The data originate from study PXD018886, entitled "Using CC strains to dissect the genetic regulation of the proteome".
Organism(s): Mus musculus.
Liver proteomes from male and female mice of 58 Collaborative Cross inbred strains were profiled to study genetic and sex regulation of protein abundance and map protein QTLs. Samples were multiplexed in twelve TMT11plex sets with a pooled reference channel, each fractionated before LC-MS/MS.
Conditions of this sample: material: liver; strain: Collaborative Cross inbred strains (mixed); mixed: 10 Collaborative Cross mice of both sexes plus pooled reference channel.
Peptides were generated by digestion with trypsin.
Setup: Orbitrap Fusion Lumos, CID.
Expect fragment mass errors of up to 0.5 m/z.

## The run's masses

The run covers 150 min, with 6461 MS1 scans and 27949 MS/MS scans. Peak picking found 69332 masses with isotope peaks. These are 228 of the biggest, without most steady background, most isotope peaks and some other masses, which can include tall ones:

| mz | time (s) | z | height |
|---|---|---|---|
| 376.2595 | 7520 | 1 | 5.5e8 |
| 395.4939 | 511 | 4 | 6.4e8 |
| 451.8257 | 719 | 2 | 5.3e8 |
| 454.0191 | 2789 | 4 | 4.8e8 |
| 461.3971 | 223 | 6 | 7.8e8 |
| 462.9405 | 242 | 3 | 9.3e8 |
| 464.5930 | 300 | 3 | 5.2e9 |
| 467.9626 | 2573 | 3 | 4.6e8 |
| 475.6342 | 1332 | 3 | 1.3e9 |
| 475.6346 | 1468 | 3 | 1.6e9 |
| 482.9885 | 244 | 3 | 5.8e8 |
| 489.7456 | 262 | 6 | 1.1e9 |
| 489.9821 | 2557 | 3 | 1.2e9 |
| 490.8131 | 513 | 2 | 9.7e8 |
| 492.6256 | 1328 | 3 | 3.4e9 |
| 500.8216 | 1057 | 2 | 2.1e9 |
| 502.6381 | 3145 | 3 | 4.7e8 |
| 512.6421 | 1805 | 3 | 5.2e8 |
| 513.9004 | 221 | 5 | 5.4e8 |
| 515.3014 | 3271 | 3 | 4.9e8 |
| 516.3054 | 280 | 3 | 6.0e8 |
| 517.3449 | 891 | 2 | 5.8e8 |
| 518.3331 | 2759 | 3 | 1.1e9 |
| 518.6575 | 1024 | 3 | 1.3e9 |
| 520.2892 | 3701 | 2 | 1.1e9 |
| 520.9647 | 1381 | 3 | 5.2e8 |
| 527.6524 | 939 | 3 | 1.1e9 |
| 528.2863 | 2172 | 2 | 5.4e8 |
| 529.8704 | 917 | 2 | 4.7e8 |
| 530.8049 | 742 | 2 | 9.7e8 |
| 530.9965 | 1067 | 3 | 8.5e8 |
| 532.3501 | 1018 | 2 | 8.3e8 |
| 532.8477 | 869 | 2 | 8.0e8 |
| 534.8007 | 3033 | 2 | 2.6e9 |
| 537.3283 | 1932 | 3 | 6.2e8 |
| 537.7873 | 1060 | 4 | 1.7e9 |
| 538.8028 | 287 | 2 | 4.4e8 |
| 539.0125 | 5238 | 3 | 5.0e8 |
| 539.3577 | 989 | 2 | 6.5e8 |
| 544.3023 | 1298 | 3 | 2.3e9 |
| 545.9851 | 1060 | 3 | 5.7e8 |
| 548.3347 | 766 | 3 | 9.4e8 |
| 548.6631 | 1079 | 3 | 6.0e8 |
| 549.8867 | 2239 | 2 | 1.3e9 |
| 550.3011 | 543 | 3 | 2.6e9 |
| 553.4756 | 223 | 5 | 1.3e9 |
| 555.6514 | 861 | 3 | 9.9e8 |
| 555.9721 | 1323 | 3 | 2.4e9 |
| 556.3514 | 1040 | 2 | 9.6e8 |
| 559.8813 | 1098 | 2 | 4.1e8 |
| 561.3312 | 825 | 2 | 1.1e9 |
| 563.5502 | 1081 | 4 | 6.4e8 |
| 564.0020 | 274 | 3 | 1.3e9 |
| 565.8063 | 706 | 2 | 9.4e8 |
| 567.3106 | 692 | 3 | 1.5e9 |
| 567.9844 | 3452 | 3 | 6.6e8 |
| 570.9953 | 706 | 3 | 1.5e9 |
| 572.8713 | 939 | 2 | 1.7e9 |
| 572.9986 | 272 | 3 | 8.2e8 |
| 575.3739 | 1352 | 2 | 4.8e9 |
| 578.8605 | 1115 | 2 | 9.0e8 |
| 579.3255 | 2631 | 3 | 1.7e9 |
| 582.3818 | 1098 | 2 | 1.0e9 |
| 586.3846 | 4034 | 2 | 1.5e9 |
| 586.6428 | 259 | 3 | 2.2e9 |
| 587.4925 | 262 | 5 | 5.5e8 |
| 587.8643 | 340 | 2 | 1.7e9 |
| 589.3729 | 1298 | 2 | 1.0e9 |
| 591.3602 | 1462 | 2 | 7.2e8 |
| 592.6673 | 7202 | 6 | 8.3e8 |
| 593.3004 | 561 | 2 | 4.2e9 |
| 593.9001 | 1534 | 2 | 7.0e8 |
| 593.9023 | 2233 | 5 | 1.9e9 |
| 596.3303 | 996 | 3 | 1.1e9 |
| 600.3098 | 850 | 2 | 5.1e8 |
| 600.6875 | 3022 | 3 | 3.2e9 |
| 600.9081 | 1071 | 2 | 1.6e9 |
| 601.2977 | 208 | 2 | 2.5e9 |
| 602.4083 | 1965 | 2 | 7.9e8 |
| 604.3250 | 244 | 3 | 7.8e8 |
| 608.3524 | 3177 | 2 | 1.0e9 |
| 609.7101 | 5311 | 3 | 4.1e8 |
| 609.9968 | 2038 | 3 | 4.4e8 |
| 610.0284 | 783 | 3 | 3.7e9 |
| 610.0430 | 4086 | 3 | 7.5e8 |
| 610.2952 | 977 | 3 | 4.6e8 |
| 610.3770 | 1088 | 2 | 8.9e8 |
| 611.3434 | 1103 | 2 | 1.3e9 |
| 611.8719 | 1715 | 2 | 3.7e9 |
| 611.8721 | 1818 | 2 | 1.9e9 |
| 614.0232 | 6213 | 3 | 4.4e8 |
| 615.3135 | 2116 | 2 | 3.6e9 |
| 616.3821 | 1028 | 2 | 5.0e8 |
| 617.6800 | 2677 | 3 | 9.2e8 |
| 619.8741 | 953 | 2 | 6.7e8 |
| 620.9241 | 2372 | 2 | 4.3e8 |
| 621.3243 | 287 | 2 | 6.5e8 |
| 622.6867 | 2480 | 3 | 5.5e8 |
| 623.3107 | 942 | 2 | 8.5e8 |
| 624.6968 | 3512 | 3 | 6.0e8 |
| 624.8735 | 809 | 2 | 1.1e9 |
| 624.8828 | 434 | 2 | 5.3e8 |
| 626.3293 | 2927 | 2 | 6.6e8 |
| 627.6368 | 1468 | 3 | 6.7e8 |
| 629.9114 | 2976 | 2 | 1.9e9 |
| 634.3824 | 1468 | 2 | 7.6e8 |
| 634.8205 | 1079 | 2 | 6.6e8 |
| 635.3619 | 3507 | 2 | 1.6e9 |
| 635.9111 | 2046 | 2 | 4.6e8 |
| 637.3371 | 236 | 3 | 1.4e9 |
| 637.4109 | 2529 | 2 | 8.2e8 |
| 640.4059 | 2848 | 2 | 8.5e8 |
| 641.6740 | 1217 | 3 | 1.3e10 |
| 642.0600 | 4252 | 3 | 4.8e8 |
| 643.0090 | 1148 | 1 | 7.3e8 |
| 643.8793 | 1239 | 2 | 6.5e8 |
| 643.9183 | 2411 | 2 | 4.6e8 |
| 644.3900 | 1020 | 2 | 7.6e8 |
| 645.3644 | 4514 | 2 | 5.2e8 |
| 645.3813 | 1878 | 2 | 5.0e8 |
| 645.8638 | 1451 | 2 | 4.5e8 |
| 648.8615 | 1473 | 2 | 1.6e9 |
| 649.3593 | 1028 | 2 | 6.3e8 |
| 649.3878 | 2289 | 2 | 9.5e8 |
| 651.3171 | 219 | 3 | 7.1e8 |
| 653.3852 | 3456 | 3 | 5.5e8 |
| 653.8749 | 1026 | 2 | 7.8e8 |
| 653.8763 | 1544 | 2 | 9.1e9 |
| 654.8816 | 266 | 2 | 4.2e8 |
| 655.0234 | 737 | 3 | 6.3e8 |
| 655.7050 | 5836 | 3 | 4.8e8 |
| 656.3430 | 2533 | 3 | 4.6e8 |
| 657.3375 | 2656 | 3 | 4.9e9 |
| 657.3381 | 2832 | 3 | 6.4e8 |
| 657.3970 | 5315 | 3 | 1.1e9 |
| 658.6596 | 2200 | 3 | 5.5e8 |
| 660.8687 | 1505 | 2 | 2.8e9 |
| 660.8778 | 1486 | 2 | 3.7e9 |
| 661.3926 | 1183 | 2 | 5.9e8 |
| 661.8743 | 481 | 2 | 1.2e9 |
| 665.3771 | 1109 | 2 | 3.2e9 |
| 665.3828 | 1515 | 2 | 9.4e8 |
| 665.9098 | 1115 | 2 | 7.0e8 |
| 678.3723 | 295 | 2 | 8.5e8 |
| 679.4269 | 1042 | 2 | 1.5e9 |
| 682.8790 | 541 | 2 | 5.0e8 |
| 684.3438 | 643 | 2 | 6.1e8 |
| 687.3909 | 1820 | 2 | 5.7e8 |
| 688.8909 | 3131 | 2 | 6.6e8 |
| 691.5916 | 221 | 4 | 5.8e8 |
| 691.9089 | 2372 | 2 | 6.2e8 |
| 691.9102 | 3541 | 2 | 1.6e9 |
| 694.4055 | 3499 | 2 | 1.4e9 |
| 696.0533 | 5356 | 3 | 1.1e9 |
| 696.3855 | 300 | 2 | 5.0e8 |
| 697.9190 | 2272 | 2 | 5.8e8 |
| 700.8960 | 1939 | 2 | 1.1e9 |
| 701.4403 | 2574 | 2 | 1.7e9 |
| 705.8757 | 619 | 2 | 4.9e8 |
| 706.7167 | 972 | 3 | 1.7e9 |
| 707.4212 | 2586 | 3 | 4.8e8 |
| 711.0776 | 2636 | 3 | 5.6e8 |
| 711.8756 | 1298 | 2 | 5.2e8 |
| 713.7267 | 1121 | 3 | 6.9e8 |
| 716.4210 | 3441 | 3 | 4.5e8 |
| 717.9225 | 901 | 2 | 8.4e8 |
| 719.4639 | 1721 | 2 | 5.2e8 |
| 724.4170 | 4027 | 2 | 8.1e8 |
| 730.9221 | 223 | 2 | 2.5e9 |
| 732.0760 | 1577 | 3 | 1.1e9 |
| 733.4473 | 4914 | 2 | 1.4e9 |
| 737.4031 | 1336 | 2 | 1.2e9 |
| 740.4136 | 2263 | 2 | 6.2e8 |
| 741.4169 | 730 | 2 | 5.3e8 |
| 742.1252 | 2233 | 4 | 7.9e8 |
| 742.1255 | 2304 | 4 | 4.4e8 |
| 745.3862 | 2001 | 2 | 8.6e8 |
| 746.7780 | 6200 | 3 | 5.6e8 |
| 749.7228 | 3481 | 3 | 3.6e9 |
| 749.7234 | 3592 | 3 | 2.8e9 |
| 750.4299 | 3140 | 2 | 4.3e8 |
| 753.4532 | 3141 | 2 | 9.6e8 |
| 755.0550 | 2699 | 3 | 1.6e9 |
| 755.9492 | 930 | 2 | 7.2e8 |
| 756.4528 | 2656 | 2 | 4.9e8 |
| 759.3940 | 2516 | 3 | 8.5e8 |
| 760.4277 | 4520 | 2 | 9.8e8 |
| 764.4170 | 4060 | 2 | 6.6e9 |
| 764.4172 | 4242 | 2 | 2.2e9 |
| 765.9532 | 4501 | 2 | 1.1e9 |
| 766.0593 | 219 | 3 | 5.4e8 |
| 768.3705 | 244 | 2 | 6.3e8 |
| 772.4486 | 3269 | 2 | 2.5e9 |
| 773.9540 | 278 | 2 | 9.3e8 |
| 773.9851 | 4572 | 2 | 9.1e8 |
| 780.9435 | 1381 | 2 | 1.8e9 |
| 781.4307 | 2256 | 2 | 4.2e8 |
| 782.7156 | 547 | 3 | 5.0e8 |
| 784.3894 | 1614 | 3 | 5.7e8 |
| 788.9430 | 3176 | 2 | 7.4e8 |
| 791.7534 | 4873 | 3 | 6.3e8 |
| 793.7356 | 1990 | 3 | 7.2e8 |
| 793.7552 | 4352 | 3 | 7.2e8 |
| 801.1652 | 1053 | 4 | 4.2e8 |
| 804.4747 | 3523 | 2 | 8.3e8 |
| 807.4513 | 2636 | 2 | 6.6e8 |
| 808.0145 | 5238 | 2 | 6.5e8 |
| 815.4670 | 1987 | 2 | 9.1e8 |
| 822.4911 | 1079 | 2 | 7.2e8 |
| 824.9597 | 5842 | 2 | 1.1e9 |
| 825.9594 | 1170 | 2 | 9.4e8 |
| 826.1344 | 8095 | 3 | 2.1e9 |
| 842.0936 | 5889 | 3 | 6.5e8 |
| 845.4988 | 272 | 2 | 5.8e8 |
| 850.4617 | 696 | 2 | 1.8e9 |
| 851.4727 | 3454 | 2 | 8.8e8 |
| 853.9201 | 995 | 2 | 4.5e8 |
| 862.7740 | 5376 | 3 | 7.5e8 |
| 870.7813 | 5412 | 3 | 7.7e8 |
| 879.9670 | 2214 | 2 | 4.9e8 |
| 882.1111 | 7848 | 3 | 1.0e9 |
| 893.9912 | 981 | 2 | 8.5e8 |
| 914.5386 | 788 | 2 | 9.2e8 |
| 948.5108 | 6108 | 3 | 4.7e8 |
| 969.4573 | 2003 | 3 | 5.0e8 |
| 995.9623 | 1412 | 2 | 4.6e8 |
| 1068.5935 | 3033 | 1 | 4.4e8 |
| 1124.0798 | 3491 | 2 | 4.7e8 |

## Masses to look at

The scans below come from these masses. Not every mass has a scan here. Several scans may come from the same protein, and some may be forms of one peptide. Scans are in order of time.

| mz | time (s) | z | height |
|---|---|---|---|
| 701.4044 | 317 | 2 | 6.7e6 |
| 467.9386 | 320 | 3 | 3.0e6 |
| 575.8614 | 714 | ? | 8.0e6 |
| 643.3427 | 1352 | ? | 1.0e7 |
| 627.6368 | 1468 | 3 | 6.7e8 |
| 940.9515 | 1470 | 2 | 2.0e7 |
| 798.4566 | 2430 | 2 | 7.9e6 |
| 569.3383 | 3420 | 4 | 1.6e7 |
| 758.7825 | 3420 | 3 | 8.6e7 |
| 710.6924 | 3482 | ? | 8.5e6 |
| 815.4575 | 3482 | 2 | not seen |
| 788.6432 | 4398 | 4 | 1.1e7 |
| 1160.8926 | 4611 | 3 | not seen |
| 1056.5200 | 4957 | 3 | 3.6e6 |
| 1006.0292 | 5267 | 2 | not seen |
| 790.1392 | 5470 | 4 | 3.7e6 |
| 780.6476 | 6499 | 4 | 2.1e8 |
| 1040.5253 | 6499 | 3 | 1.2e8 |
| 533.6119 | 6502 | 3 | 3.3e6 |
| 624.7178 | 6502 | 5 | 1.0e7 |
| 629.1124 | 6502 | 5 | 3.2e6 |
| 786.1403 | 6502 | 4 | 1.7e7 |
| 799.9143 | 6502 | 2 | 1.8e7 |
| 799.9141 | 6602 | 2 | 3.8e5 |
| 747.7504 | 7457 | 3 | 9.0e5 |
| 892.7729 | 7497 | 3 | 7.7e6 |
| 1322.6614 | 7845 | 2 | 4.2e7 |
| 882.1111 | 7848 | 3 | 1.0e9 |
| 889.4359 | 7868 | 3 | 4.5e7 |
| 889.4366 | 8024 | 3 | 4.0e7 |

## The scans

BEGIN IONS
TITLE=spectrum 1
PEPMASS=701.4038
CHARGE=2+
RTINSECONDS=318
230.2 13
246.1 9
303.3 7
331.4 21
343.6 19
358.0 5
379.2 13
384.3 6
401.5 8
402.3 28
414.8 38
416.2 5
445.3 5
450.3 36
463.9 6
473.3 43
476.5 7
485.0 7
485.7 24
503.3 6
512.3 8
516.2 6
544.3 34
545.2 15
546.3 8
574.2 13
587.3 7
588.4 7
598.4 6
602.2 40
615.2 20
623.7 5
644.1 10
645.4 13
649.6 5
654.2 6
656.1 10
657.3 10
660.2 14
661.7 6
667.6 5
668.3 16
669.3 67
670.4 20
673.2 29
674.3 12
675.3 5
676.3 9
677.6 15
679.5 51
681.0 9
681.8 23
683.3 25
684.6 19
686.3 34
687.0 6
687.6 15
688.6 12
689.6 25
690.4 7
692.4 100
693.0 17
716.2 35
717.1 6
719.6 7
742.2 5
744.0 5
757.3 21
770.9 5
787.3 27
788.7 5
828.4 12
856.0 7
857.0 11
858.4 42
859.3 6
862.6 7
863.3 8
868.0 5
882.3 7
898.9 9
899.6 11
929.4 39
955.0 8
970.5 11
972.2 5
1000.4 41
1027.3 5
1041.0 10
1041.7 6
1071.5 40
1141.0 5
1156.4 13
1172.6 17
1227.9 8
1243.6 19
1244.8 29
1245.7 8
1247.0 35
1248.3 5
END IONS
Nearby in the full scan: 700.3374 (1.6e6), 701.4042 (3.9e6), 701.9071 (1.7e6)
Putative peptide: [TMT6plex]-TAAAAAAAAAAVSR - near certain, 99%
Protein: E3 ubiquitin-protein ligase ZFP91 (Zfp91, Q62511)
Fragment ions: 692.4 is parent-H2O++, 473.3 is b3, 858.4 is y10, 1000.4 is y12, 1071.5 is y13, 929.4 is y11, 716.2 is y8, 544.3 is b4, 686.3 is b6, 402.3 is b2, 787.3 is y9, 757.3 is b7, 615.2 is b5, 668.3 is b6-H2O, 545.2 is b4 isotope, 574.2 is y6, 645.4 is y7, 828.4 is b8, 899.6 is b9, 970.5 is b10, 303.3 is a1, 587.3 is a5, 516.2 is a4, 384.3 is b2-H2O, 859.3 is y10 isotope, 1041.7 is b11, 503.3 is y5, 717.1 is y8 isotope, 445.3 is a3

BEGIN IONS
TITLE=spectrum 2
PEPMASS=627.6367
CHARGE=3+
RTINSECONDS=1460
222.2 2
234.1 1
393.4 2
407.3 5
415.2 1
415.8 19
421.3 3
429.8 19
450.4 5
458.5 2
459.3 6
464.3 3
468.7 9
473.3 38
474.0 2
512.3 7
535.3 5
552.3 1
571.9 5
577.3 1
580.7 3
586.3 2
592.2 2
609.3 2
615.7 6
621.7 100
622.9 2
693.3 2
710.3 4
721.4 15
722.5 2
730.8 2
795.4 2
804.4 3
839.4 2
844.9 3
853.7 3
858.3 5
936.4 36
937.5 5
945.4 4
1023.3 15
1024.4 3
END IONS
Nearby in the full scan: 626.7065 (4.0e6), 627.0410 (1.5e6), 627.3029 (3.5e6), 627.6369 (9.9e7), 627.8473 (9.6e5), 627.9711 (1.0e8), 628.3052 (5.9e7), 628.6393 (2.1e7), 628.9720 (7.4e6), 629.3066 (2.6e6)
Putative peptide: [TMT6plex]-TGFWHSPEC[Carbamidomethyl]EFVR - near certain, 99%
Protein: Argininosuccinate synthase (Ass1, P16460)
Fragment ions: 621.7 is parent-H2O+++, 473.3 is b6++, 936.4 is y7, 429.8 is b5++, 1023.3 is y8, 721.4 is b4, 468.7 is y7++, 512.3 is y8++, 858.3 is b5, 937.5 is y7 isotope, 535.3 is b3, 945.4 is b6, 710.3 is y5, 580.7 is y9++, 804.4 is b11++, 844.9 is b12-H2O++, 464.3 is b6-H2O++, 421.3 is y3, 1024.4 is y8 isotope, 839.4 is y6, 722.5 is b4 isotope, 586.3 is b8++

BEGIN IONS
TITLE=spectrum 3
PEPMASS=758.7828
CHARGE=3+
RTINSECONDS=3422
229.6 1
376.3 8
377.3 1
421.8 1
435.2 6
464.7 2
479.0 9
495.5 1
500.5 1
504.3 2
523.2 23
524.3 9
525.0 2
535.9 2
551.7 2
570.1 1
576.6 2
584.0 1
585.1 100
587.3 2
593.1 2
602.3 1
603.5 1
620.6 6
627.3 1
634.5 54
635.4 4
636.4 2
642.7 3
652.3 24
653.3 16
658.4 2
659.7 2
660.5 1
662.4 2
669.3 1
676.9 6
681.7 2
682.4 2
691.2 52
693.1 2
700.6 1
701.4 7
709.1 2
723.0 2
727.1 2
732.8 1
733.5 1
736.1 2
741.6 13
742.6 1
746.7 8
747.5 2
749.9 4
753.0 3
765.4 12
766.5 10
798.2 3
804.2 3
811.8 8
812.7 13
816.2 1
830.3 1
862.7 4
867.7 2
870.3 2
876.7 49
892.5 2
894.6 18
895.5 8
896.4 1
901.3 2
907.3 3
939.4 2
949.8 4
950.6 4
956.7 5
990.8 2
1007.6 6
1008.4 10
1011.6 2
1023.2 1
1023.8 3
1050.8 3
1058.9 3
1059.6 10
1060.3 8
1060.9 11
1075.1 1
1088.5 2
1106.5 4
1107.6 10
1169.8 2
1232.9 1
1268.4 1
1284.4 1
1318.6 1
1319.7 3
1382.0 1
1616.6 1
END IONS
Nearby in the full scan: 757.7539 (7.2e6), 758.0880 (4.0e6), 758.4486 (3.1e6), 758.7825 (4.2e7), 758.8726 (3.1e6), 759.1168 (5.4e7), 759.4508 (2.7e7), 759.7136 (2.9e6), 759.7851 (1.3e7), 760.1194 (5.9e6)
Putative peptide: [TMT6plex]-K[TMT6plex]APNSPDVLEIEFK[TMT6plex] - near certain, 99%
Protein: Argininosuccinate synthase (Ass1, P16460)
Fragment ions: 585.1 is b7++, 634.5 is b8++, 691.2 is b9++, 876.7 is b12++, 652.3 is y3, 523.2 is y2, 894.6 is y5, 765.4 is y4, 524.3 is y2 isotope, 479.0 is b5++, 376.3 is y1, 746.7 is b10-H2O++ or b10-NH3++, 811.8 is b11++, 895.5 is y5 isotope, 1007.6 is y6, 435.2 is b4++, 956.7 is b5, 1106.5 is y7, 753.0 is parent-H2O+++, 658.4 is b2, 587.3 is b1, 377.3 is y1 isotope

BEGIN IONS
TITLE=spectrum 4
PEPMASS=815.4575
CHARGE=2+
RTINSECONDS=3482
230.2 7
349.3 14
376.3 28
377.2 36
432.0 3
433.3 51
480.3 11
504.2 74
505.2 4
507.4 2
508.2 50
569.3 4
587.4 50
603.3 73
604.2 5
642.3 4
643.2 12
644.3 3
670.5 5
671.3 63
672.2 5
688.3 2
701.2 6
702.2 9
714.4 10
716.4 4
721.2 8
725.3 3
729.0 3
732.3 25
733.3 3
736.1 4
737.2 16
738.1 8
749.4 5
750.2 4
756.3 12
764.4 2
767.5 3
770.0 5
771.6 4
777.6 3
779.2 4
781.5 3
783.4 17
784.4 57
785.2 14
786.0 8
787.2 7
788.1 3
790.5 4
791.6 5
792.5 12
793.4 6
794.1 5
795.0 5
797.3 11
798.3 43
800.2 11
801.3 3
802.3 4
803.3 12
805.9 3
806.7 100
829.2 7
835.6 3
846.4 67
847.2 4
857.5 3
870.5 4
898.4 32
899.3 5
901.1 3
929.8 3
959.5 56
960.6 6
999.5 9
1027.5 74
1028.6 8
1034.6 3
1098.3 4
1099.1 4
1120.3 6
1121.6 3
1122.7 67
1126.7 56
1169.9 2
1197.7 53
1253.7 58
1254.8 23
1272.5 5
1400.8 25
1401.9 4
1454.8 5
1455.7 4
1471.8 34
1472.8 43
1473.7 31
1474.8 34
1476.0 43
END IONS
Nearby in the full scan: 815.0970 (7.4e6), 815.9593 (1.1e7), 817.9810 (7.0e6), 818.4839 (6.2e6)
Putative peptide: [TMT6plex]-FMYLNEVAGK[TMT6plex] - near certain, 99%
Protein: Argininosuccinate synthase (Ass1, P16460)
Fragment ions: 806.7 is parent-H2O++, 504.2 is y3, 1027.5 is b6, 603.3 is y4, 846.4 is y6, 1122.7 is y8, 671.3 is b3, 1253.7 is y9, 784.4 is b4, 959.5 is y7, 1126.7 is b7, 1197.7 is b8, 433.3 is y2, 508.2 is b2, 377.2 is b1, 898.4 is b5, 376.3 is y1, 732.3 is y5, 1254.8 is y9 isotope, 785.2 is b4 isotope, 349.3 is a1, 756.3 is a4, 643.2 is a3, 480.3 is a2 or y7++, 714.4 is y5-H2O, 999.5 is a6, 1028.6 is b6 isotope, 960.6 is y7 isotope, 604.2 is y4 isotope, 899.3 is b5 isotope, 672.2 is b3 isotope, 505.2 is y3 isotope, 847.2 is y6 isotope, 870.5 is a5, 733.3 is y5 isotope

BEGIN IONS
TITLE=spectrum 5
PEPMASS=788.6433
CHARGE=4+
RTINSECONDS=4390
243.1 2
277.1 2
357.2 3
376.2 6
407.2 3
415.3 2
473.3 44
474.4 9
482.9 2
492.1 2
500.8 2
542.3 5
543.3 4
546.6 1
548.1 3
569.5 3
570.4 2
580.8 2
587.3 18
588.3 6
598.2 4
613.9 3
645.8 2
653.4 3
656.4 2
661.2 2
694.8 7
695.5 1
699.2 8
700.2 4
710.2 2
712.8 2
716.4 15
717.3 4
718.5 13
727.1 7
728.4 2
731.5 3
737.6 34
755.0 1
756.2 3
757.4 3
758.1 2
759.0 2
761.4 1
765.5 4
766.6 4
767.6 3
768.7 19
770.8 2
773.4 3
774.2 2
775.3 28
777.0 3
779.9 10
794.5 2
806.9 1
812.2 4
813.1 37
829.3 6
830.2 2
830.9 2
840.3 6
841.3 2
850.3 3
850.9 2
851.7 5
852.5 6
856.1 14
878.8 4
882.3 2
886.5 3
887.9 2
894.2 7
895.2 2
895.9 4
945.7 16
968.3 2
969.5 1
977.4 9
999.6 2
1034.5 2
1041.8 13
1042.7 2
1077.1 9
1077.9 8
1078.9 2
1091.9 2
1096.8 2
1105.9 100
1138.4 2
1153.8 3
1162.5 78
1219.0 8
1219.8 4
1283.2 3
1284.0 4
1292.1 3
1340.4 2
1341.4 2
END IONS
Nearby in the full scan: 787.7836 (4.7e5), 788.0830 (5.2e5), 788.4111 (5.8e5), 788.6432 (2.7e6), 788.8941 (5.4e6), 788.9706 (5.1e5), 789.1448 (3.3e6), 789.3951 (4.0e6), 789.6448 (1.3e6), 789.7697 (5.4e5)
Putative peptide: [TMT6plex]-SPWSM[Oxidation]DENLM[Oxidation]HISYEAGILENPK[TMT6plex] - near certain, 98%
Protein: Argininosuccinate synthase (Ass1, P16460)
Fragment ions: 1105.9 is b17++, 1162.5 is b18++, 473.3 is y2, 587.3 is y3, 945.7 is y22+++, 716.4 is y4, 1041.8 is b15++, 1077.1 is b16++, 977.4 is b14++, 474.4 is y2 isotope, 376.2 is y1, 829.3 is y5, 588.3 is y3 isotope, 717.3 is y4 isotope, 1283.2 is b20++, 999.6 is y7, 830.2 is y5 isotope

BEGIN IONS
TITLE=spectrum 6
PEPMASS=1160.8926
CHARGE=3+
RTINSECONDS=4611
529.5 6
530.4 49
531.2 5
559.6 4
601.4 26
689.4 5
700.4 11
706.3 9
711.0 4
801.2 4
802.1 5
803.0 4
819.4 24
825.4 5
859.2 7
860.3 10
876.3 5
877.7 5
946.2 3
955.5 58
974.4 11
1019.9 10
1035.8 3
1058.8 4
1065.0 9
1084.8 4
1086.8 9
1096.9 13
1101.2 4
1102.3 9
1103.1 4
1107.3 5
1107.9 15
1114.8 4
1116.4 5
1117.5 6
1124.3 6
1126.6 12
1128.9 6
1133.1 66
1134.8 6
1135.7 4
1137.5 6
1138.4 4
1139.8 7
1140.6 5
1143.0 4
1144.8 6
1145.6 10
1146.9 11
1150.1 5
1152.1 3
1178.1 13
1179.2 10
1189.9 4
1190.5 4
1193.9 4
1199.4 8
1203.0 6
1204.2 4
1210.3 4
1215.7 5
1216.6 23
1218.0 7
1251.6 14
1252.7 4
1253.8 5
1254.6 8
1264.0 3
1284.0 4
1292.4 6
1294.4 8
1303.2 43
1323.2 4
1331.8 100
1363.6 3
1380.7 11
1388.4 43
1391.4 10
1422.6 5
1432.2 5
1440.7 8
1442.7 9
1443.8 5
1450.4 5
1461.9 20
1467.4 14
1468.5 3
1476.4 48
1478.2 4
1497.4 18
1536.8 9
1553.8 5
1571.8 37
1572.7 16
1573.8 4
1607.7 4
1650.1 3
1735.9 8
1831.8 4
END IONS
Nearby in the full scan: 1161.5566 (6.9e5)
Putative peptide: NSSAQAFLGPENPEEPYLDGINYNC[Carbamidomethyl]VAPGK[TMT6plex] - near certain, 99%
Protein: Structural maintenance of chromosomes protein 1A (Smc1a, Q9CU62)
Fragment ions: 1331.8 is y22++, 1133.1 is y18++, 955.5 is y15++, 530.4 is y3, 1476.4 is b27++, 1303.2 is y21++, 1388.4 is y23++, 1571.8 is b15, 601.4 is y4, 819.4 is b8, 1216.6 is b12, 1461.9 is y24++, 1497.4 is y25++, 1572.7 is b15 isotope, 1467.4 is b27-H2O++, 1251.6 is y9, 974.4 is y7, 700.4 is y5, 1019.9 is y16++, 1391.4 is b25++, 1442.7 is b14, 706.3 is b7, 1536.8 is y12, 1440.7 is b26++, 689.4 is b7-NH3, 1443.8 is b14 isotope, 1084.8 is y17++, 1831.8 is b17, 1252.7 is y9 isotope

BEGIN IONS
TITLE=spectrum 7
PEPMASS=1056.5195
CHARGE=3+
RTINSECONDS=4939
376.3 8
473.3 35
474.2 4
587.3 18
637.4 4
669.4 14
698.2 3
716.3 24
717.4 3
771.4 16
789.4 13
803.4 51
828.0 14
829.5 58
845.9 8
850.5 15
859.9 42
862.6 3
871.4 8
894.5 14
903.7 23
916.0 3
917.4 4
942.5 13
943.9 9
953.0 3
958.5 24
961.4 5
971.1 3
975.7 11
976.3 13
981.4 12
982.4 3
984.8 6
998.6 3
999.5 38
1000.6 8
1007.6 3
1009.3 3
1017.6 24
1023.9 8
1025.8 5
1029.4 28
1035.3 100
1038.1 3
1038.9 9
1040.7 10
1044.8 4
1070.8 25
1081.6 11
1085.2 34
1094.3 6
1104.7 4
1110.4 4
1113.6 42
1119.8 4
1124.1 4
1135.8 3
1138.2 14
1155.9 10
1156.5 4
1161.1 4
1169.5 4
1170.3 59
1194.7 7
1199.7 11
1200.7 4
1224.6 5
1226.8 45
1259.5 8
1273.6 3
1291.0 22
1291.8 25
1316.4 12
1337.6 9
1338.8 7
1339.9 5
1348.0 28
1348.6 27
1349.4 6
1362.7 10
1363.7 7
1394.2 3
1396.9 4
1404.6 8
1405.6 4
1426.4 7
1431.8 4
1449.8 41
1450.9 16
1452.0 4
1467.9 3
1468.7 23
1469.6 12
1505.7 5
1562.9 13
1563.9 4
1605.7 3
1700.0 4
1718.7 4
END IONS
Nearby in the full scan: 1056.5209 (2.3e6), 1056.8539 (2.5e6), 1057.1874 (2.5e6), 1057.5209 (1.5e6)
Against scan 5, the neutral mass is about 15.99 Da heavier. Recurring here: scan 5's y1, y2, y3, y4, y5 and y7. Moved by the same mass, divided by the ion's charge: that scan's b16++ to 1085.2, b17++ to 1113.6, b18++ to 1170.3, b20++ to 1291.0.
Putative peptide: [TMT6plex]-SPW[Dioxidation]SM[Oxidation]DENLMHISYEAGILENPK[TMT6plex] - likely, 80% / anything else - long shot, 20%
Protein: Argininosuccinate synthase (Ass1, P16460), if the peptide is right
Fragment ions: 1170.3 is b18++, 829.5 is y5, 803.4 is b11++, 1226.8 is b19++, 859.9 is b12++, 1113.6 is b17++, 1449.8 is y11, 999.5 is y7, 473.3 is y2, 1085.2 is b16++, 1348.0 is b21++, 1029.4 is y16++, 1070.8 is y8, 716.3 is y4, 903.7 is b13++, 1468.7 is b10, 1291.0 is b20++, 587.3 is y3, 1450.9 is y11 isotope, 850.5 is y13++, 669.4 is b9++, 894.5 is b13-H2O++, 1562.9 is y12, 942.5 is y6, 981.4 is b6, 1469.6 is b10 isotope, 1199.7 is y9, 1040.7 is b15-H2O++, 1362.7 is y10, 1337.6 is b9, 1000.6 is y7 isotope, 376.3 is y1, 1363.7 is y10 isotope, 1426.4 is y22++, 1094.3 is y17++, 1224.6 is b8, 474.2 is y2 isotope, 1396.9 is b22++, 1200.7 is y9 isotope, 1563.9 is y12 isotope, 1700.0 is y13, 1718.7 is b12, 1431.8 is y11-H2O, 1110.4 is b7, 717.4 is y4 isotope, 982.4 is b6 isotope, 1605.7 is b11, 916.0 is y14++

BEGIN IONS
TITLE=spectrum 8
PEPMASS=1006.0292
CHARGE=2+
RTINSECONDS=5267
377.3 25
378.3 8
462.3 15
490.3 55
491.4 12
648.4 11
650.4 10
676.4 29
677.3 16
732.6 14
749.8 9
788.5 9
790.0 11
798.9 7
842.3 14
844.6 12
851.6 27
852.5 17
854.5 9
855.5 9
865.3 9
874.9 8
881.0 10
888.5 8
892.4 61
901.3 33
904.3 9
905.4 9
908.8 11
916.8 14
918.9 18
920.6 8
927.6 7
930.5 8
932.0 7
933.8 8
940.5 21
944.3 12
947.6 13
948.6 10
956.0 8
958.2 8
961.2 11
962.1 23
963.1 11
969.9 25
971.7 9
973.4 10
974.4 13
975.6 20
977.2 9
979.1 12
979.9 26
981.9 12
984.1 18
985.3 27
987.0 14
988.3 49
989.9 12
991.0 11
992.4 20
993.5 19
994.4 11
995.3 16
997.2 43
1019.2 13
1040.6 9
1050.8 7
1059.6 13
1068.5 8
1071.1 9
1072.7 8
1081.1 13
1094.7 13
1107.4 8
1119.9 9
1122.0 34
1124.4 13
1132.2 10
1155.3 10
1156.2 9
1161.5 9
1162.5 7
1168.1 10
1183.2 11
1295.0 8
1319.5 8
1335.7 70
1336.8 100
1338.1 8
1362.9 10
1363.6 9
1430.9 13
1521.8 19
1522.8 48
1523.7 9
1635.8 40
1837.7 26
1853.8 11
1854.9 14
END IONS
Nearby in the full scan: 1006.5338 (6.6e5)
Putative peptide: [TMT6plex]-FIWPAVQSSALYEDR - toss-up, 45% / anything else - toss-up, 55%
Protein: Argininosuccinate synthase (Ass1, P16460), if the peptide is right
Fragment ions: 1335.7 is y12, 490.3 is b2, 997.2 is parent-H2O++, 676.4 is b3, 377.3 is b1, 940.5 is y8, 1521.8 is y13, 677.3 is b3 isotope, 462.3 is a2, 844.6 is b5, 491.4 is b2 isotope, 648.4 is a3, 1068.5 is y9, 378.3 is b1 isotope

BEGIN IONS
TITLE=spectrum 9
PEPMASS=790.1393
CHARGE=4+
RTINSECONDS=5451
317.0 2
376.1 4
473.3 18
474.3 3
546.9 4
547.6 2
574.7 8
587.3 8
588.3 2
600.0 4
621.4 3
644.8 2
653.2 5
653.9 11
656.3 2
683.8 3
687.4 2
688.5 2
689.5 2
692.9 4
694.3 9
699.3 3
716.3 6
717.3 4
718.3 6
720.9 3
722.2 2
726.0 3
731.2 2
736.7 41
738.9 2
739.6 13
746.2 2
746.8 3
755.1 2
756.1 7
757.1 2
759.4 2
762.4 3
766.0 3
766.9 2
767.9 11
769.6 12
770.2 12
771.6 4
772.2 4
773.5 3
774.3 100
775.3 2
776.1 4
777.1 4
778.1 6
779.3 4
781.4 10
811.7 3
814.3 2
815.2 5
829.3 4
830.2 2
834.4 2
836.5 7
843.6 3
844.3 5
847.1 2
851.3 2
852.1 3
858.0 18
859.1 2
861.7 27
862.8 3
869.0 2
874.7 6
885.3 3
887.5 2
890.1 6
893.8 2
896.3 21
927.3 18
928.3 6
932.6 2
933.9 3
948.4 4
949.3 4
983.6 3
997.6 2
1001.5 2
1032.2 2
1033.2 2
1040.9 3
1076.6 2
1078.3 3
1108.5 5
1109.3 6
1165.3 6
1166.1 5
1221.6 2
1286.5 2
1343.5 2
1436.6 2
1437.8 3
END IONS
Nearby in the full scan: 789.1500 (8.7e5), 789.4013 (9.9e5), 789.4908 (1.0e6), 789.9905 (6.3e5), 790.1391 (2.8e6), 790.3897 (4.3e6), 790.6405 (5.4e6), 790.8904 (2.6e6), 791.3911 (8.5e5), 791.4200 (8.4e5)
Putative peptide: no confident match

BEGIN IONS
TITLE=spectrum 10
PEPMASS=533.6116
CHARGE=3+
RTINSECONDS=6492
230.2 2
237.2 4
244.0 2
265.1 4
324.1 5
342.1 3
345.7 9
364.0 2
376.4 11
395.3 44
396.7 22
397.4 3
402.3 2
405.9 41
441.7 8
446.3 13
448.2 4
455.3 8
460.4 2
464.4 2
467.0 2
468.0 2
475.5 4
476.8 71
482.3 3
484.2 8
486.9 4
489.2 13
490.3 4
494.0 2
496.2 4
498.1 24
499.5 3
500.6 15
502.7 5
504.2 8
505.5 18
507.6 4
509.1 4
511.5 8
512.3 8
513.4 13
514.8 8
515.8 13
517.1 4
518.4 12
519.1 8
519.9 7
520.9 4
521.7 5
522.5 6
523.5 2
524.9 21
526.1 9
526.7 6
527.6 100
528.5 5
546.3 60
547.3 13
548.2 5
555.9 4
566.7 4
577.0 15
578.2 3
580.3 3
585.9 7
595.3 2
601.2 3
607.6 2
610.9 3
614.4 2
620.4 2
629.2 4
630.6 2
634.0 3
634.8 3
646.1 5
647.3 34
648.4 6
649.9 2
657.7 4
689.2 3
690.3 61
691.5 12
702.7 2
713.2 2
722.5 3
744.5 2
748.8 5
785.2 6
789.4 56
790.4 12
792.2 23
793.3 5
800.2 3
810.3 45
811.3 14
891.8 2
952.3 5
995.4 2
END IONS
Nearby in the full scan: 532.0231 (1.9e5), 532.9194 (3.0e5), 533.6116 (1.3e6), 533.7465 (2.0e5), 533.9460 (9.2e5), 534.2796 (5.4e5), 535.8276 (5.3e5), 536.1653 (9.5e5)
Putative peptide: [TMT6plex]-FAELVYTGFWH - near certain, 99%
Protein: Argininosuccinate synthase (Ass1, P16460)
Fragment ions: 476.8 is b6++, 690.3 is b4, 546.3 is y4, 789.4 is b5, 810.3 is y6, 395.3 is b5++, 405.9 is y6++, 647.3 is y5, 396.7 is y6-H2O++, 811.3 is y6 isotope, 446.3 is y7-H2O++, 547.3 is y4 isotope, 489.2 is y3, 518.4 is b7-H2O++, 691.5 is b4 isotope, 790.4 is b5 isotope, 345.7 is b4++, 511.5 is y8++, 648.4 is y5 isotope, 490.3 is y3 isotope, 448.2 is b2, 342.1 is y2

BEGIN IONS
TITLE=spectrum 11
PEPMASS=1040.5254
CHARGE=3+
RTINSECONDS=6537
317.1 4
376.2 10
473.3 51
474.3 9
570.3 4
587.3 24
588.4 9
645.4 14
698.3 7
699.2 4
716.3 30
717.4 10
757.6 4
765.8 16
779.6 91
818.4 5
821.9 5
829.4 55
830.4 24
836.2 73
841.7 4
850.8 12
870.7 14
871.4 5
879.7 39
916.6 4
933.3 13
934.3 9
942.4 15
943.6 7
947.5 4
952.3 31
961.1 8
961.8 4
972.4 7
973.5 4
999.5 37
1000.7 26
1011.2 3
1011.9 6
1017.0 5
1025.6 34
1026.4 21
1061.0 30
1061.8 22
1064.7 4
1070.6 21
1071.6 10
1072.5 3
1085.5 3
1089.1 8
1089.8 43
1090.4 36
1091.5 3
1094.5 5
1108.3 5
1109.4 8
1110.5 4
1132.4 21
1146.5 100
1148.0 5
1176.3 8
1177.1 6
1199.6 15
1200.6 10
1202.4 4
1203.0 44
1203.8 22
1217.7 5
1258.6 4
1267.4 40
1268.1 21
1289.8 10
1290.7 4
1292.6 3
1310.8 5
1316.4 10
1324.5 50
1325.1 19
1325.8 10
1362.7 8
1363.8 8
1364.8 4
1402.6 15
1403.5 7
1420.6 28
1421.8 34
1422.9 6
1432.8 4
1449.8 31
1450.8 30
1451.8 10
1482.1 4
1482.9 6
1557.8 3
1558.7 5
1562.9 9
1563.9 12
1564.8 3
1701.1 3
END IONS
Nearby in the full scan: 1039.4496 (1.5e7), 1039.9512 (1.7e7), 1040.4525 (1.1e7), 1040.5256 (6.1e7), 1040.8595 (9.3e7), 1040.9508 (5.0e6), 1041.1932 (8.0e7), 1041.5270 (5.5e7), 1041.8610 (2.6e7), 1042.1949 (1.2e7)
Against scan 5, this peptide measures about 31.99 Da lighter. The peaks in common include that scan's y1, y2, y3, y4, y5 and y7. Shifted by that mass, divided by the ion's charge: that scan's b14++ to 961.1, b15++ to 1025.6, b16++ to 1061.0, b17++ to 1089.8, b18++ to 1146.5.
Putative peptide: [TMT6plex]-SPWSMDENLMHISYEAGILENPK[TMT6plex] - near certain, 99%
Protein: Argininosuccinate synthase (Ass1, P16460)
Fragment ions: 1146.5 is b18++, 779.6 is b11++, 836.2 is b12++, 829.4 is y5, 473.3 is y2, 1324.5 is b21++, 1203.0 is b19++, 1089.8 is b17++, 1267.4 is b20++, 879.7 is b13++, 999.5 is y7, 1025.6 is b15++, 1449.8 is y11, 716.3 is y4, 1061.0 is b16++, 1450.8 is y11 isotope, 1420.6 is b10, 830.4 is y5 isotope, 587.3 is y3, 1070.6 is y8, 1402.6 is b10-H2O or y22++, 942.4 is y6, 1199.6 is y9, 645.4 is b9++, 933.3 is b6, 850.8 is y13++, 1200.6 is y9 isotope, 1071.6 is y8 isotope, 376.2 is y1, 717.4 is y4 isotope, 588.4 is y3 isotope, 474.3 is y2 isotope, 1562.9 is y12, 934.3 is b6 isotope, 1363.8 is b22-H2O++, 1362.7 is y10, 961.1 is b14++, 943.6 is y6 isotope, 698.3 is y4-H2O, 818.4 is b5, 317.1 is b1, 699.2 is y4-H2O isotope, 570.3 is y3-NH3, 1557.8 is b11

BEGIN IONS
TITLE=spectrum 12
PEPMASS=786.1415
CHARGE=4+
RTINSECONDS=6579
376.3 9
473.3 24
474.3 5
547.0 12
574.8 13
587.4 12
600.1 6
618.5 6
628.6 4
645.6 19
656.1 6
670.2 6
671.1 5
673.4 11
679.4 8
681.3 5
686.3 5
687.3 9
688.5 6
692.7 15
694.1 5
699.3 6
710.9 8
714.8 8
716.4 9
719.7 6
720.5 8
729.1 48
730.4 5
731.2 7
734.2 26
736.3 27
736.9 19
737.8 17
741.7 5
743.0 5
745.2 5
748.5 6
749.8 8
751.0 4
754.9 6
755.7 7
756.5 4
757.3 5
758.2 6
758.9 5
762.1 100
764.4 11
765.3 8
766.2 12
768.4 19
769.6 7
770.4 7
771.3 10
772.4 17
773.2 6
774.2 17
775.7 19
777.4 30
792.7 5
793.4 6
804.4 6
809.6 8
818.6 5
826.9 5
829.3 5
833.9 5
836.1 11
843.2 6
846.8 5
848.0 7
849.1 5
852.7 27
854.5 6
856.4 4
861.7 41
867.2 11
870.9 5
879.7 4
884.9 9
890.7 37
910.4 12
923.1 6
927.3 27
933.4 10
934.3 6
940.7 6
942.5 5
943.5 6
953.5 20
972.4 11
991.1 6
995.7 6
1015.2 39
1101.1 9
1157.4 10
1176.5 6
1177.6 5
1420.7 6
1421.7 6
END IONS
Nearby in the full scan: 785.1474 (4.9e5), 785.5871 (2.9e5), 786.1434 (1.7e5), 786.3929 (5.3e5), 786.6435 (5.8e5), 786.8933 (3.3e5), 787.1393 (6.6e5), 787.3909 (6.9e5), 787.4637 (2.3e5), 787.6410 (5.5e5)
Relative to scan 11, the neutral mass is about 21.98 Da heavier. Shared peaks include scan 11's b5, b6, b10, b12++, y1, y2, y3 and y4. Shifted by that mass, divided by the ion's charge: that scan's b18++ to 1157.4, y13++ to 861.7.
Putative peptide: [TMT6plex]-SPWSMDENLMHISYEAGILENPK[TMT6plex], carrying a sodium ion in place of a proton (+21.982 Da) at an undetermined site - very likely, 90%
Protein: Argininosuccinate synthase (Ass1, P16460)
Fragment ions: 861.7 is y13++, 927.3 is y14++, 736.3 is y11++, 473.3 is y2, 775.7 is y18+++, 574.8 is y13+++, 587.4 is y3, 910.4 is y21+++, 836.1 is b12++, 933.4 is b6, 1157.4 is b18++, 376.3 is y1, 716.4 is y4, 687.3 is b4, 710.9 is b10++, 1176.5 is b8, 934.3 is b6 isotope, 1420.7 is b10, 1177.6 is b8 isotope, 818.6 is b5, 474.3 is y2 isotope

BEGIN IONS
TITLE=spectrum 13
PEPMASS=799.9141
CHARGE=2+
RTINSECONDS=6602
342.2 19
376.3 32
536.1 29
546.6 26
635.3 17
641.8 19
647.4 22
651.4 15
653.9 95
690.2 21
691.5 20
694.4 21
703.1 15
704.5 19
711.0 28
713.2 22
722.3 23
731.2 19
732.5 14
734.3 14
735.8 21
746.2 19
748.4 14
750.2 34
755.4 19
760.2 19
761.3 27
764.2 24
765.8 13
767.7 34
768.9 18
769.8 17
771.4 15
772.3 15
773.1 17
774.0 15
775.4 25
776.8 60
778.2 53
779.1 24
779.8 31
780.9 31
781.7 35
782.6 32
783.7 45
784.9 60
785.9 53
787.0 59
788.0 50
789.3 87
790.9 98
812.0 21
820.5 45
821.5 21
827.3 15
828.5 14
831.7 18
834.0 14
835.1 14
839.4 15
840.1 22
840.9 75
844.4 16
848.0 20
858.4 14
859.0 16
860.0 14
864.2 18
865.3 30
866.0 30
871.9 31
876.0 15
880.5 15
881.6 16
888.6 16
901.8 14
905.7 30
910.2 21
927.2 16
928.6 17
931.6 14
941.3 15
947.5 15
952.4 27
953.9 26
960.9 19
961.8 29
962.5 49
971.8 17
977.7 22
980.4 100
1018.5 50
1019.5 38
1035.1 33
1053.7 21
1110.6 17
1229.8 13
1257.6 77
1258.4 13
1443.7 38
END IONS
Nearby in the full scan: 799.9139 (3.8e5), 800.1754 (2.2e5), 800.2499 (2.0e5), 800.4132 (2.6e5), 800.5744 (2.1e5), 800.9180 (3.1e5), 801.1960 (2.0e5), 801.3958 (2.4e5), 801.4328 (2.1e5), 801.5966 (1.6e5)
Putative peptide: [TMT6plex]-FAELVYTGFWH - toss-up, 45% / anything else - toss-up, 55%
Protein: Argininosuccinate synthase (Ass1, P16460), if the peptide is right
Fragment ions: 790.9 is parent-H2O++, 789.3 is b5, 1257.6 is b9, 1443.7 is b10, 952.4 is b6, 690.2 is b4, 1053.7 is b7, 342.2 is y2, 1110.6 is b8, 771.4 is b5-H2O, 1258.4 is b9 isotope

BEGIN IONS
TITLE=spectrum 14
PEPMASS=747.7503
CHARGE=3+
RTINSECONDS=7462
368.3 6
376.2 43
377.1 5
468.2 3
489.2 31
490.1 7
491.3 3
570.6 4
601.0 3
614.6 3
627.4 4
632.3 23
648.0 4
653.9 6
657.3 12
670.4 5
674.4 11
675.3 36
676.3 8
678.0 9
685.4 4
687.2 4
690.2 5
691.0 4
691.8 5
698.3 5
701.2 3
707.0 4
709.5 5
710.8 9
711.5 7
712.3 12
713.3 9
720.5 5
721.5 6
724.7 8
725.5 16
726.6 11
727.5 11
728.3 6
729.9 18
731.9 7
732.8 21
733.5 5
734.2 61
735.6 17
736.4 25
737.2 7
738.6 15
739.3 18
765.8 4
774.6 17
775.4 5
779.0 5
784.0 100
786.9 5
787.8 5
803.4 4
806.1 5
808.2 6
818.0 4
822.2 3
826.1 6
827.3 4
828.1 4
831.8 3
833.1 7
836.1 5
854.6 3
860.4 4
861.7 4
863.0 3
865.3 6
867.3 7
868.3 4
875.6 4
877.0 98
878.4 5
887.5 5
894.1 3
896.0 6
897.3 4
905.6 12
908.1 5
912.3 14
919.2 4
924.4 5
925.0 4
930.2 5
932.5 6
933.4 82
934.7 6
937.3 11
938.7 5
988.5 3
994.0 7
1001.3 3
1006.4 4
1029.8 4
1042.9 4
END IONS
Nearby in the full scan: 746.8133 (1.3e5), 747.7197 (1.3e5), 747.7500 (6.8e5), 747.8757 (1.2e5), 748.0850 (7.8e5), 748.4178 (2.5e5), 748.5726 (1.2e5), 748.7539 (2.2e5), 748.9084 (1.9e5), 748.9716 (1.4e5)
Putative peptide: [TMT6plex]-AYSGGLDTSC[Carbamidomethyl]ILVWLK[TMT6plex] - very likely, 90%
Protein: Argininosuccinate synthase (Ass1, P16460)
Fragment ions: 784.0 is b13++, 877.0 is b14++, 933.4 is b15++, 734.2 is b12++, 376.2 is y1, 675.3 is y3, 489.2 is y2, 732.8 is y10++, 774.6 is y4, 725.5 is b12-H2O++, 678.0 is b11++, 676.3 is y3 isotope, 490.1 is y2 isotope, 775.4 is y4 isotope, 887.5 is y5, 377.1 is y1 isotope

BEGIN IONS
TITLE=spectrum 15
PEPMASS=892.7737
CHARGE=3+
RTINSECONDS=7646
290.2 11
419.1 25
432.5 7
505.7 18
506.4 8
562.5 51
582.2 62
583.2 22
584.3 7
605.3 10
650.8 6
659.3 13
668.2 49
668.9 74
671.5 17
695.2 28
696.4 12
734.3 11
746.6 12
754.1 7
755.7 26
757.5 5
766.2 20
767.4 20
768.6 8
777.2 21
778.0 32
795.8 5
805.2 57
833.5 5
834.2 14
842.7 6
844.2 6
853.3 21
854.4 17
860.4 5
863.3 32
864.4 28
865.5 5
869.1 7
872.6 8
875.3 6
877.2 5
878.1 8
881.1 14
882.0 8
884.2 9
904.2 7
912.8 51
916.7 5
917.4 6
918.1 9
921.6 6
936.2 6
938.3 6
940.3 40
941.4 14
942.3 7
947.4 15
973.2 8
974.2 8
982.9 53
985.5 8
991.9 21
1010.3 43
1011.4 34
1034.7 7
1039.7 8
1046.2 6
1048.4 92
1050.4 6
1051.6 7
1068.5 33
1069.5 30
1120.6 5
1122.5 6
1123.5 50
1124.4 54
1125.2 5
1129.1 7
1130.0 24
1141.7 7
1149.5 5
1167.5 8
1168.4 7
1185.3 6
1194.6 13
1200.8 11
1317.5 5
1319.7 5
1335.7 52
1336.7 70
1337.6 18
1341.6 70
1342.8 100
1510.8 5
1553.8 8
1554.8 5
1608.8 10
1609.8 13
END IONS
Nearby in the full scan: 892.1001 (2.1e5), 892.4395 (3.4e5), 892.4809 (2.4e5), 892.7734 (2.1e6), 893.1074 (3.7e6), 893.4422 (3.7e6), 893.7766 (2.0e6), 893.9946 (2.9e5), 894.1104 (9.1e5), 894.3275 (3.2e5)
Putative peptide: [TMT6plex]-EFVEEFIW[Dioxidation]PAVQSSALYEDR - very likely, 90%
Protein: Argininosuccinate synthase (Ass1, P16460)
Fragment ions: 1048.4 is b16++, 1341.6 is b8, 582.2 is y4, 805.2 is b11++, 1335.7 is y12, 912.8 is b13++, 562.5 is b7++, 1123.5 is b7, 668.2 is y12++, 1010.3 is b6, 940.3 is y8, 1011.4 is b6 isotope, 1068.5 is y9, 863.3 is b5, 695.2 is y5, 755.7 is b10++, 419.1 is y3, 1130.0 is b17++, 583.2 is y4 isotope, 777.2 is y13++, 991.9 is b15++, 853.3 is y7, 766.2 is y6, 505.7 is b6++, 671.5 is b8++, 941.4 is y8 isotope, 834.2 is y14++, 659.3 is y12-H2O++, 696.4 is y5 isotope, 290.2 is y2, 734.3 is b4, 605.3 is b3, 1608.8 is b11, 1167.5 is y10, 1553.8 is y13, 506.4 is b2, 869.1 is b12++, 1168.4 is y10 isotope, 1050.4 is y9-H2O, 1317.5 is y12-H2O, 1120.6 is b17-H2O++, 1554.8 is y13 isotope, 1149.5 is y10-H2O

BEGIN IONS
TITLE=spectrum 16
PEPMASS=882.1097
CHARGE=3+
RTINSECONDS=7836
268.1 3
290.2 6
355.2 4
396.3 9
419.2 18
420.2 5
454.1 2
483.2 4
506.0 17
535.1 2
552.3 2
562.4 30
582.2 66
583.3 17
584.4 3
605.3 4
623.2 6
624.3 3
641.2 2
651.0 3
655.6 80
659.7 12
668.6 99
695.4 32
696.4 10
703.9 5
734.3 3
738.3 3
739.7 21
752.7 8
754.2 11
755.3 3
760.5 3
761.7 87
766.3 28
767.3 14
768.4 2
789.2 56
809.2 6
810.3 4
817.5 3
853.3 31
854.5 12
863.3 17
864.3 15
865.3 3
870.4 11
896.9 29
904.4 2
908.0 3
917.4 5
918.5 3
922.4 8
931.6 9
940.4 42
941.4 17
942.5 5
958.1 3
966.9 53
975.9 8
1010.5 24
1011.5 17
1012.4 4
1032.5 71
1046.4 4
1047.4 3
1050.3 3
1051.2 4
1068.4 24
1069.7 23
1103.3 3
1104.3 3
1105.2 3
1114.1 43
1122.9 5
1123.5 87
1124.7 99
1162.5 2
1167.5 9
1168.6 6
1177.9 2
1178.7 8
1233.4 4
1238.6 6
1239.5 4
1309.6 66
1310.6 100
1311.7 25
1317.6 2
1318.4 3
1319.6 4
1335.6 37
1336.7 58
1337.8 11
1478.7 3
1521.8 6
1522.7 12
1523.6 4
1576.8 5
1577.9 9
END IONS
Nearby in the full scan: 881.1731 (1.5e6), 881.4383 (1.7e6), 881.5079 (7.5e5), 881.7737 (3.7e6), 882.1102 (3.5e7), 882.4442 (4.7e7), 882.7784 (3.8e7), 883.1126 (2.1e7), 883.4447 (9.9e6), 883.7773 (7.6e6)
Compared with scan 15, this peptide measures about 31.99 Da lighter. Recurring here: scan 15's y5, y6, y7, y8, y9, y10, y12 and y12++. Moved by the same mass, divided by the ion's charge: scan 15's b8 to 1309.6, b10++ to 739.7, b11 to 1576.8, b11++ to 789.2, b13++ to 896.9.
Putative peptide: [TMT6plex]-EFVEEFIWPAVQSSALYEDR - near certain, 99%
Protein: Argininosuccinate synthase (Ass1, P16460)
Fragment ions: 668.6 is y12++, 761.7 is y13++, 1123.5 is b7, 1032.5 is b16++, 1309.6 is b8, 582.2 is y4, 789.2 is b11++, 940.4 is y8, 1335.6 is y12, 695.4 is y5, 853.3 is y7, 562.4 is b7++, 896.9 is b13++, 766.3 is y6, 1010.5 is b6, 1068.4 is y9, 739.7 is b10++, 419.2 is y3, 863.3 is b5, 1011.5 is b6 isotope, 941.4 is y8 isotope, 583.3 is y4 isotope, 767.3 is y6 isotope, 659.7 is y12-NH3++ or y12-H2O++, 854.5 is y7 isotope, 696.4 is y5 isotope, 1167.5 is y10, 922.4 is y8-H2O, 975.9 is b15++, 1521.8 is y13, 1168.6 is y10 isotope, 290.2 is y2, 1238.6 is y11, 1576.8 is b11, 420.2 is y3 isotope, 1239.5 is y11 isotope, 605.3 is b3, 734.3 is b4, 1317.6 is y12-H2O

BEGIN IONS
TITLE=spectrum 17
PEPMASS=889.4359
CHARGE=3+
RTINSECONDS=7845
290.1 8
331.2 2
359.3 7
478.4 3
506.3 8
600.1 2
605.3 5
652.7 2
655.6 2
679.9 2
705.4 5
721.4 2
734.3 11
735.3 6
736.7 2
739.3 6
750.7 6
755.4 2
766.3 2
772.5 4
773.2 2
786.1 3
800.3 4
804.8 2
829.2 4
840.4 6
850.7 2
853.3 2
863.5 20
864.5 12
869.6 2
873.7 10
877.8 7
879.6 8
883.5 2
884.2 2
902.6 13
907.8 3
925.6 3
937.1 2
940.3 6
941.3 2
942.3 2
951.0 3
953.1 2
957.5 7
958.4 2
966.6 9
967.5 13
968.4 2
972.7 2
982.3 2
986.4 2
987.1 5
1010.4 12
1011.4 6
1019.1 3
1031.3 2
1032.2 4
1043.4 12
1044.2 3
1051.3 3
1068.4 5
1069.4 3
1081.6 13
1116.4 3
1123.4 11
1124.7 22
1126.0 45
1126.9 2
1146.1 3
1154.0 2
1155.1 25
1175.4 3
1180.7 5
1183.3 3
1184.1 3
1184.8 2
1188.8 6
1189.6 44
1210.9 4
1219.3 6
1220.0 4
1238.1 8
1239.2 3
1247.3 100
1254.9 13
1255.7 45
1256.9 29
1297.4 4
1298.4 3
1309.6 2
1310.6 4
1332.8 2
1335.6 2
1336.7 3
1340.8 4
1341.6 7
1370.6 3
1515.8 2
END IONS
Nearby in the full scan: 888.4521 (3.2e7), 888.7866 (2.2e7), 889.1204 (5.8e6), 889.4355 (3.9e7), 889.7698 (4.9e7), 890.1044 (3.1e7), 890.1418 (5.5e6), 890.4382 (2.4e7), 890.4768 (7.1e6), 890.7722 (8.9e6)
Putative peptide: unassigned

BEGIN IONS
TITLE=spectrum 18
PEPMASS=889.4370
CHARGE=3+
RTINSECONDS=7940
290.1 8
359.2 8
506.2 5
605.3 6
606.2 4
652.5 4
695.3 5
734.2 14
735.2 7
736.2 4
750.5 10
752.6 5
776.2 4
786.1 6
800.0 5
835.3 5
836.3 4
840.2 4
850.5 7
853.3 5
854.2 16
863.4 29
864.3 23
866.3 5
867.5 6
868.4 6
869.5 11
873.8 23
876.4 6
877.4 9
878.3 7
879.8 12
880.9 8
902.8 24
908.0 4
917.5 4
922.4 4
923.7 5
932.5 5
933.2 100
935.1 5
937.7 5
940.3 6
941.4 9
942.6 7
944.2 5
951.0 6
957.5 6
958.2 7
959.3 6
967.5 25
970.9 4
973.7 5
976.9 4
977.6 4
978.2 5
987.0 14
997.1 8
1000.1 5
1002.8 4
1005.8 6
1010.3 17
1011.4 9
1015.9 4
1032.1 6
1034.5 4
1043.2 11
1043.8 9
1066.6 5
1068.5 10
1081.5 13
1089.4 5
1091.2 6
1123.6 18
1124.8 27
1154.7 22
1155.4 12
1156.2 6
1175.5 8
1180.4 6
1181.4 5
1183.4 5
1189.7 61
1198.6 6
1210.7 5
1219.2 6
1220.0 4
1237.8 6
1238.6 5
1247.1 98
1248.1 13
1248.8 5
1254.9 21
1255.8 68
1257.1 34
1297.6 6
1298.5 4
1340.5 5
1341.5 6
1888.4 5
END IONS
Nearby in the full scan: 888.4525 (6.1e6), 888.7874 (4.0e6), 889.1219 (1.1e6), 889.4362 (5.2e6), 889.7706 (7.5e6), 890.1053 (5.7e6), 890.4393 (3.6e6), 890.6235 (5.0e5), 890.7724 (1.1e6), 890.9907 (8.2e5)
Putative peptide: unknown

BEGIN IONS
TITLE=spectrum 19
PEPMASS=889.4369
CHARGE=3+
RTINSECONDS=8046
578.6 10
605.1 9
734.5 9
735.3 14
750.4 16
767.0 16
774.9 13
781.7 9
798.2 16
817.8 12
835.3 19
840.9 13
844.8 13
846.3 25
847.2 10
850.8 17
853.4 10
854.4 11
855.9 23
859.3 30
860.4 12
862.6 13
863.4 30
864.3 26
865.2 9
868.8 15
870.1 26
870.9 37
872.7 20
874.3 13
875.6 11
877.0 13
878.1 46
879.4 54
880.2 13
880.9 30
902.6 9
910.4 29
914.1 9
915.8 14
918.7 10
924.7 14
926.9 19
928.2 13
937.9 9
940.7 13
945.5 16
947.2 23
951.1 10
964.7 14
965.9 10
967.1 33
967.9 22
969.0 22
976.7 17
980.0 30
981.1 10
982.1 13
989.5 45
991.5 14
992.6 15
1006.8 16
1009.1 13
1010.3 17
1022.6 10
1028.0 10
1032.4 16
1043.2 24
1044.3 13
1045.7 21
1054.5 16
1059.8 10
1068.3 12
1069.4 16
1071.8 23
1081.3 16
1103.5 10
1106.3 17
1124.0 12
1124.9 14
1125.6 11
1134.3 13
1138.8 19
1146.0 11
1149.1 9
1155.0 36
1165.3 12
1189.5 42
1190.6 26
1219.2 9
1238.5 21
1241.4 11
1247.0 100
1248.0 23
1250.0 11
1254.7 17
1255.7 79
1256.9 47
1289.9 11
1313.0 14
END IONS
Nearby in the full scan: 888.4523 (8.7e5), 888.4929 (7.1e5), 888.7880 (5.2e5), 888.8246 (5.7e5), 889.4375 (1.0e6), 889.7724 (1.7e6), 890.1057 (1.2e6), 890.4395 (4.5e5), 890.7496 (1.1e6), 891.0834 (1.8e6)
Putative peptide: unidentified

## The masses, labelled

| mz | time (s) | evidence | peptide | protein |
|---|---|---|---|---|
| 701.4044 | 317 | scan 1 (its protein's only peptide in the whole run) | [TMT6plex]-TAAAAAAAAAAVSR | Zfp91 (rests on one peptide) |
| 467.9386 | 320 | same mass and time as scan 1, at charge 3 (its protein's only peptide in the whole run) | [TMT6plex]-TAAAAAAAAAAVSR | Zfp91 (rests on one peptide) |
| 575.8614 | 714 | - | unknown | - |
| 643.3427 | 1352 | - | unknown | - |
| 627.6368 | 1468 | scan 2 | [TMT6plex]-TGFWHSPEC[Carbamidomethyl]EFVR | Ass1 |
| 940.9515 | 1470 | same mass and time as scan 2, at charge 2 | [TMT6plex]-TGFWHSPEC[Carbamidomethyl]EFVR | Ass1 |
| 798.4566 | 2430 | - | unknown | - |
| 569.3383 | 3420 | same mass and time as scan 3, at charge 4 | [TMT6plex]-K[TMT6plex]APNSPDVLEIEFK[TMT6plex] | Ass1 |
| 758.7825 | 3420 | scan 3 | [TMT6plex]-K[TMT6plex]APNSPDVLEIEFK[TMT6plex] | Ass1 |
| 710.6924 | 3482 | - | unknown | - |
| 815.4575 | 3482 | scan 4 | [TMT6plex]-FMYLNEVAGK[TMT6plex] | Ass1 |
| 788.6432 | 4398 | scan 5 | [TMT6plex]-SPWSM[Oxidation]DENLM[Oxidation]HISYEAGILENPK[TMT6plex] | Ass1 |
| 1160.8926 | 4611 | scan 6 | NSSAQAFLGPENPEEPYLDGINYNC[Carbamidomethyl]VAPGK[TMT6plex] | Smc1a |
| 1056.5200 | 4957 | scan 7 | [TMT6plex]-SPW[Dioxidation]SM[Oxidation]DENLMHISYEAGILENPK[TMT6plex] (uncertain) | Ass1, if the peptide is right |
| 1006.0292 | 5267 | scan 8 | [TMT6plex]-FIWPAVQSSALYEDR (only a guess) | Ass1, if the peptide is right |
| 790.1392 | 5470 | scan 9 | unknown | - |
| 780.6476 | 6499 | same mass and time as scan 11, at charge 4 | [TMT6plex]-SPWSMDENLMHISYEAGILENPK[TMT6plex] | Ass1 |
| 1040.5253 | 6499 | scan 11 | [TMT6plex]-SPWSMDENLMHISYEAGILENPK[TMT6plex] | Ass1 |
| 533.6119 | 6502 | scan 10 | [TMT6plex]-FAELVYTGFWH | Ass1 |
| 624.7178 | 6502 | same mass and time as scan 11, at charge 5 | [TMT6plex]-SPWSMDENLMHISYEAGILENPK[TMT6plex] | Ass1 |
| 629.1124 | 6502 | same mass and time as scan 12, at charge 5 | [TMT6plex]-SPWSMDENLMHISYEAGILENPK[TMT6plex], carrying a sodium ion in place of a proton (+21.982 Da) at an undetermined site | Ass1 |
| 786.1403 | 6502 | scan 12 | [TMT6plex]-SPWSMDENLMHISYEAGILENPK[TMT6plex] + a sodium ion in place of a proton (+21.982 Da) (site open) | Ass1 |
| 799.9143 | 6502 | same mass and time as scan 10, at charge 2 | [TMT6plex]-FAELVYTGFWH | Ass1 |
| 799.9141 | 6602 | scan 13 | [TMT6plex]-FAELVYTGFWH (only a guess) | Ass1, if the peptide is right |
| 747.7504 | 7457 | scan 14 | [TMT6plex]-AYSGGLDTSC[Carbamidomethyl]ILVWLK[TMT6plex] | Ass1 |
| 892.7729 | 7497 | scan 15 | [TMT6plex]-EFVEEFIW[Dioxidation]PAVQSSALYEDR | Ass1 |
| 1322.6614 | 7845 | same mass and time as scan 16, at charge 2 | [TMT6plex]-EFVEEFIWPAVQSSALYEDR | Ass1 |
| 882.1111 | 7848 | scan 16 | [TMT6plex]-EFVEEFIWPAVQSSALYEDR | Ass1 |
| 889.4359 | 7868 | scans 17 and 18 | unknown | - |
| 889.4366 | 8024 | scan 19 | unknown | - |

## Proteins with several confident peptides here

- Scans 2, 3, 4, 5, 10, 11, 12, 14, 15 and 16: 7 peptides of Argininosuccinate synthase (Ass1, P16460). These scans cover residues 10-25, 67-86, 177-199, 215-228, 251-260 and 317-335 of its 412 residues. Scans 7, 8 and 13 may belong here too.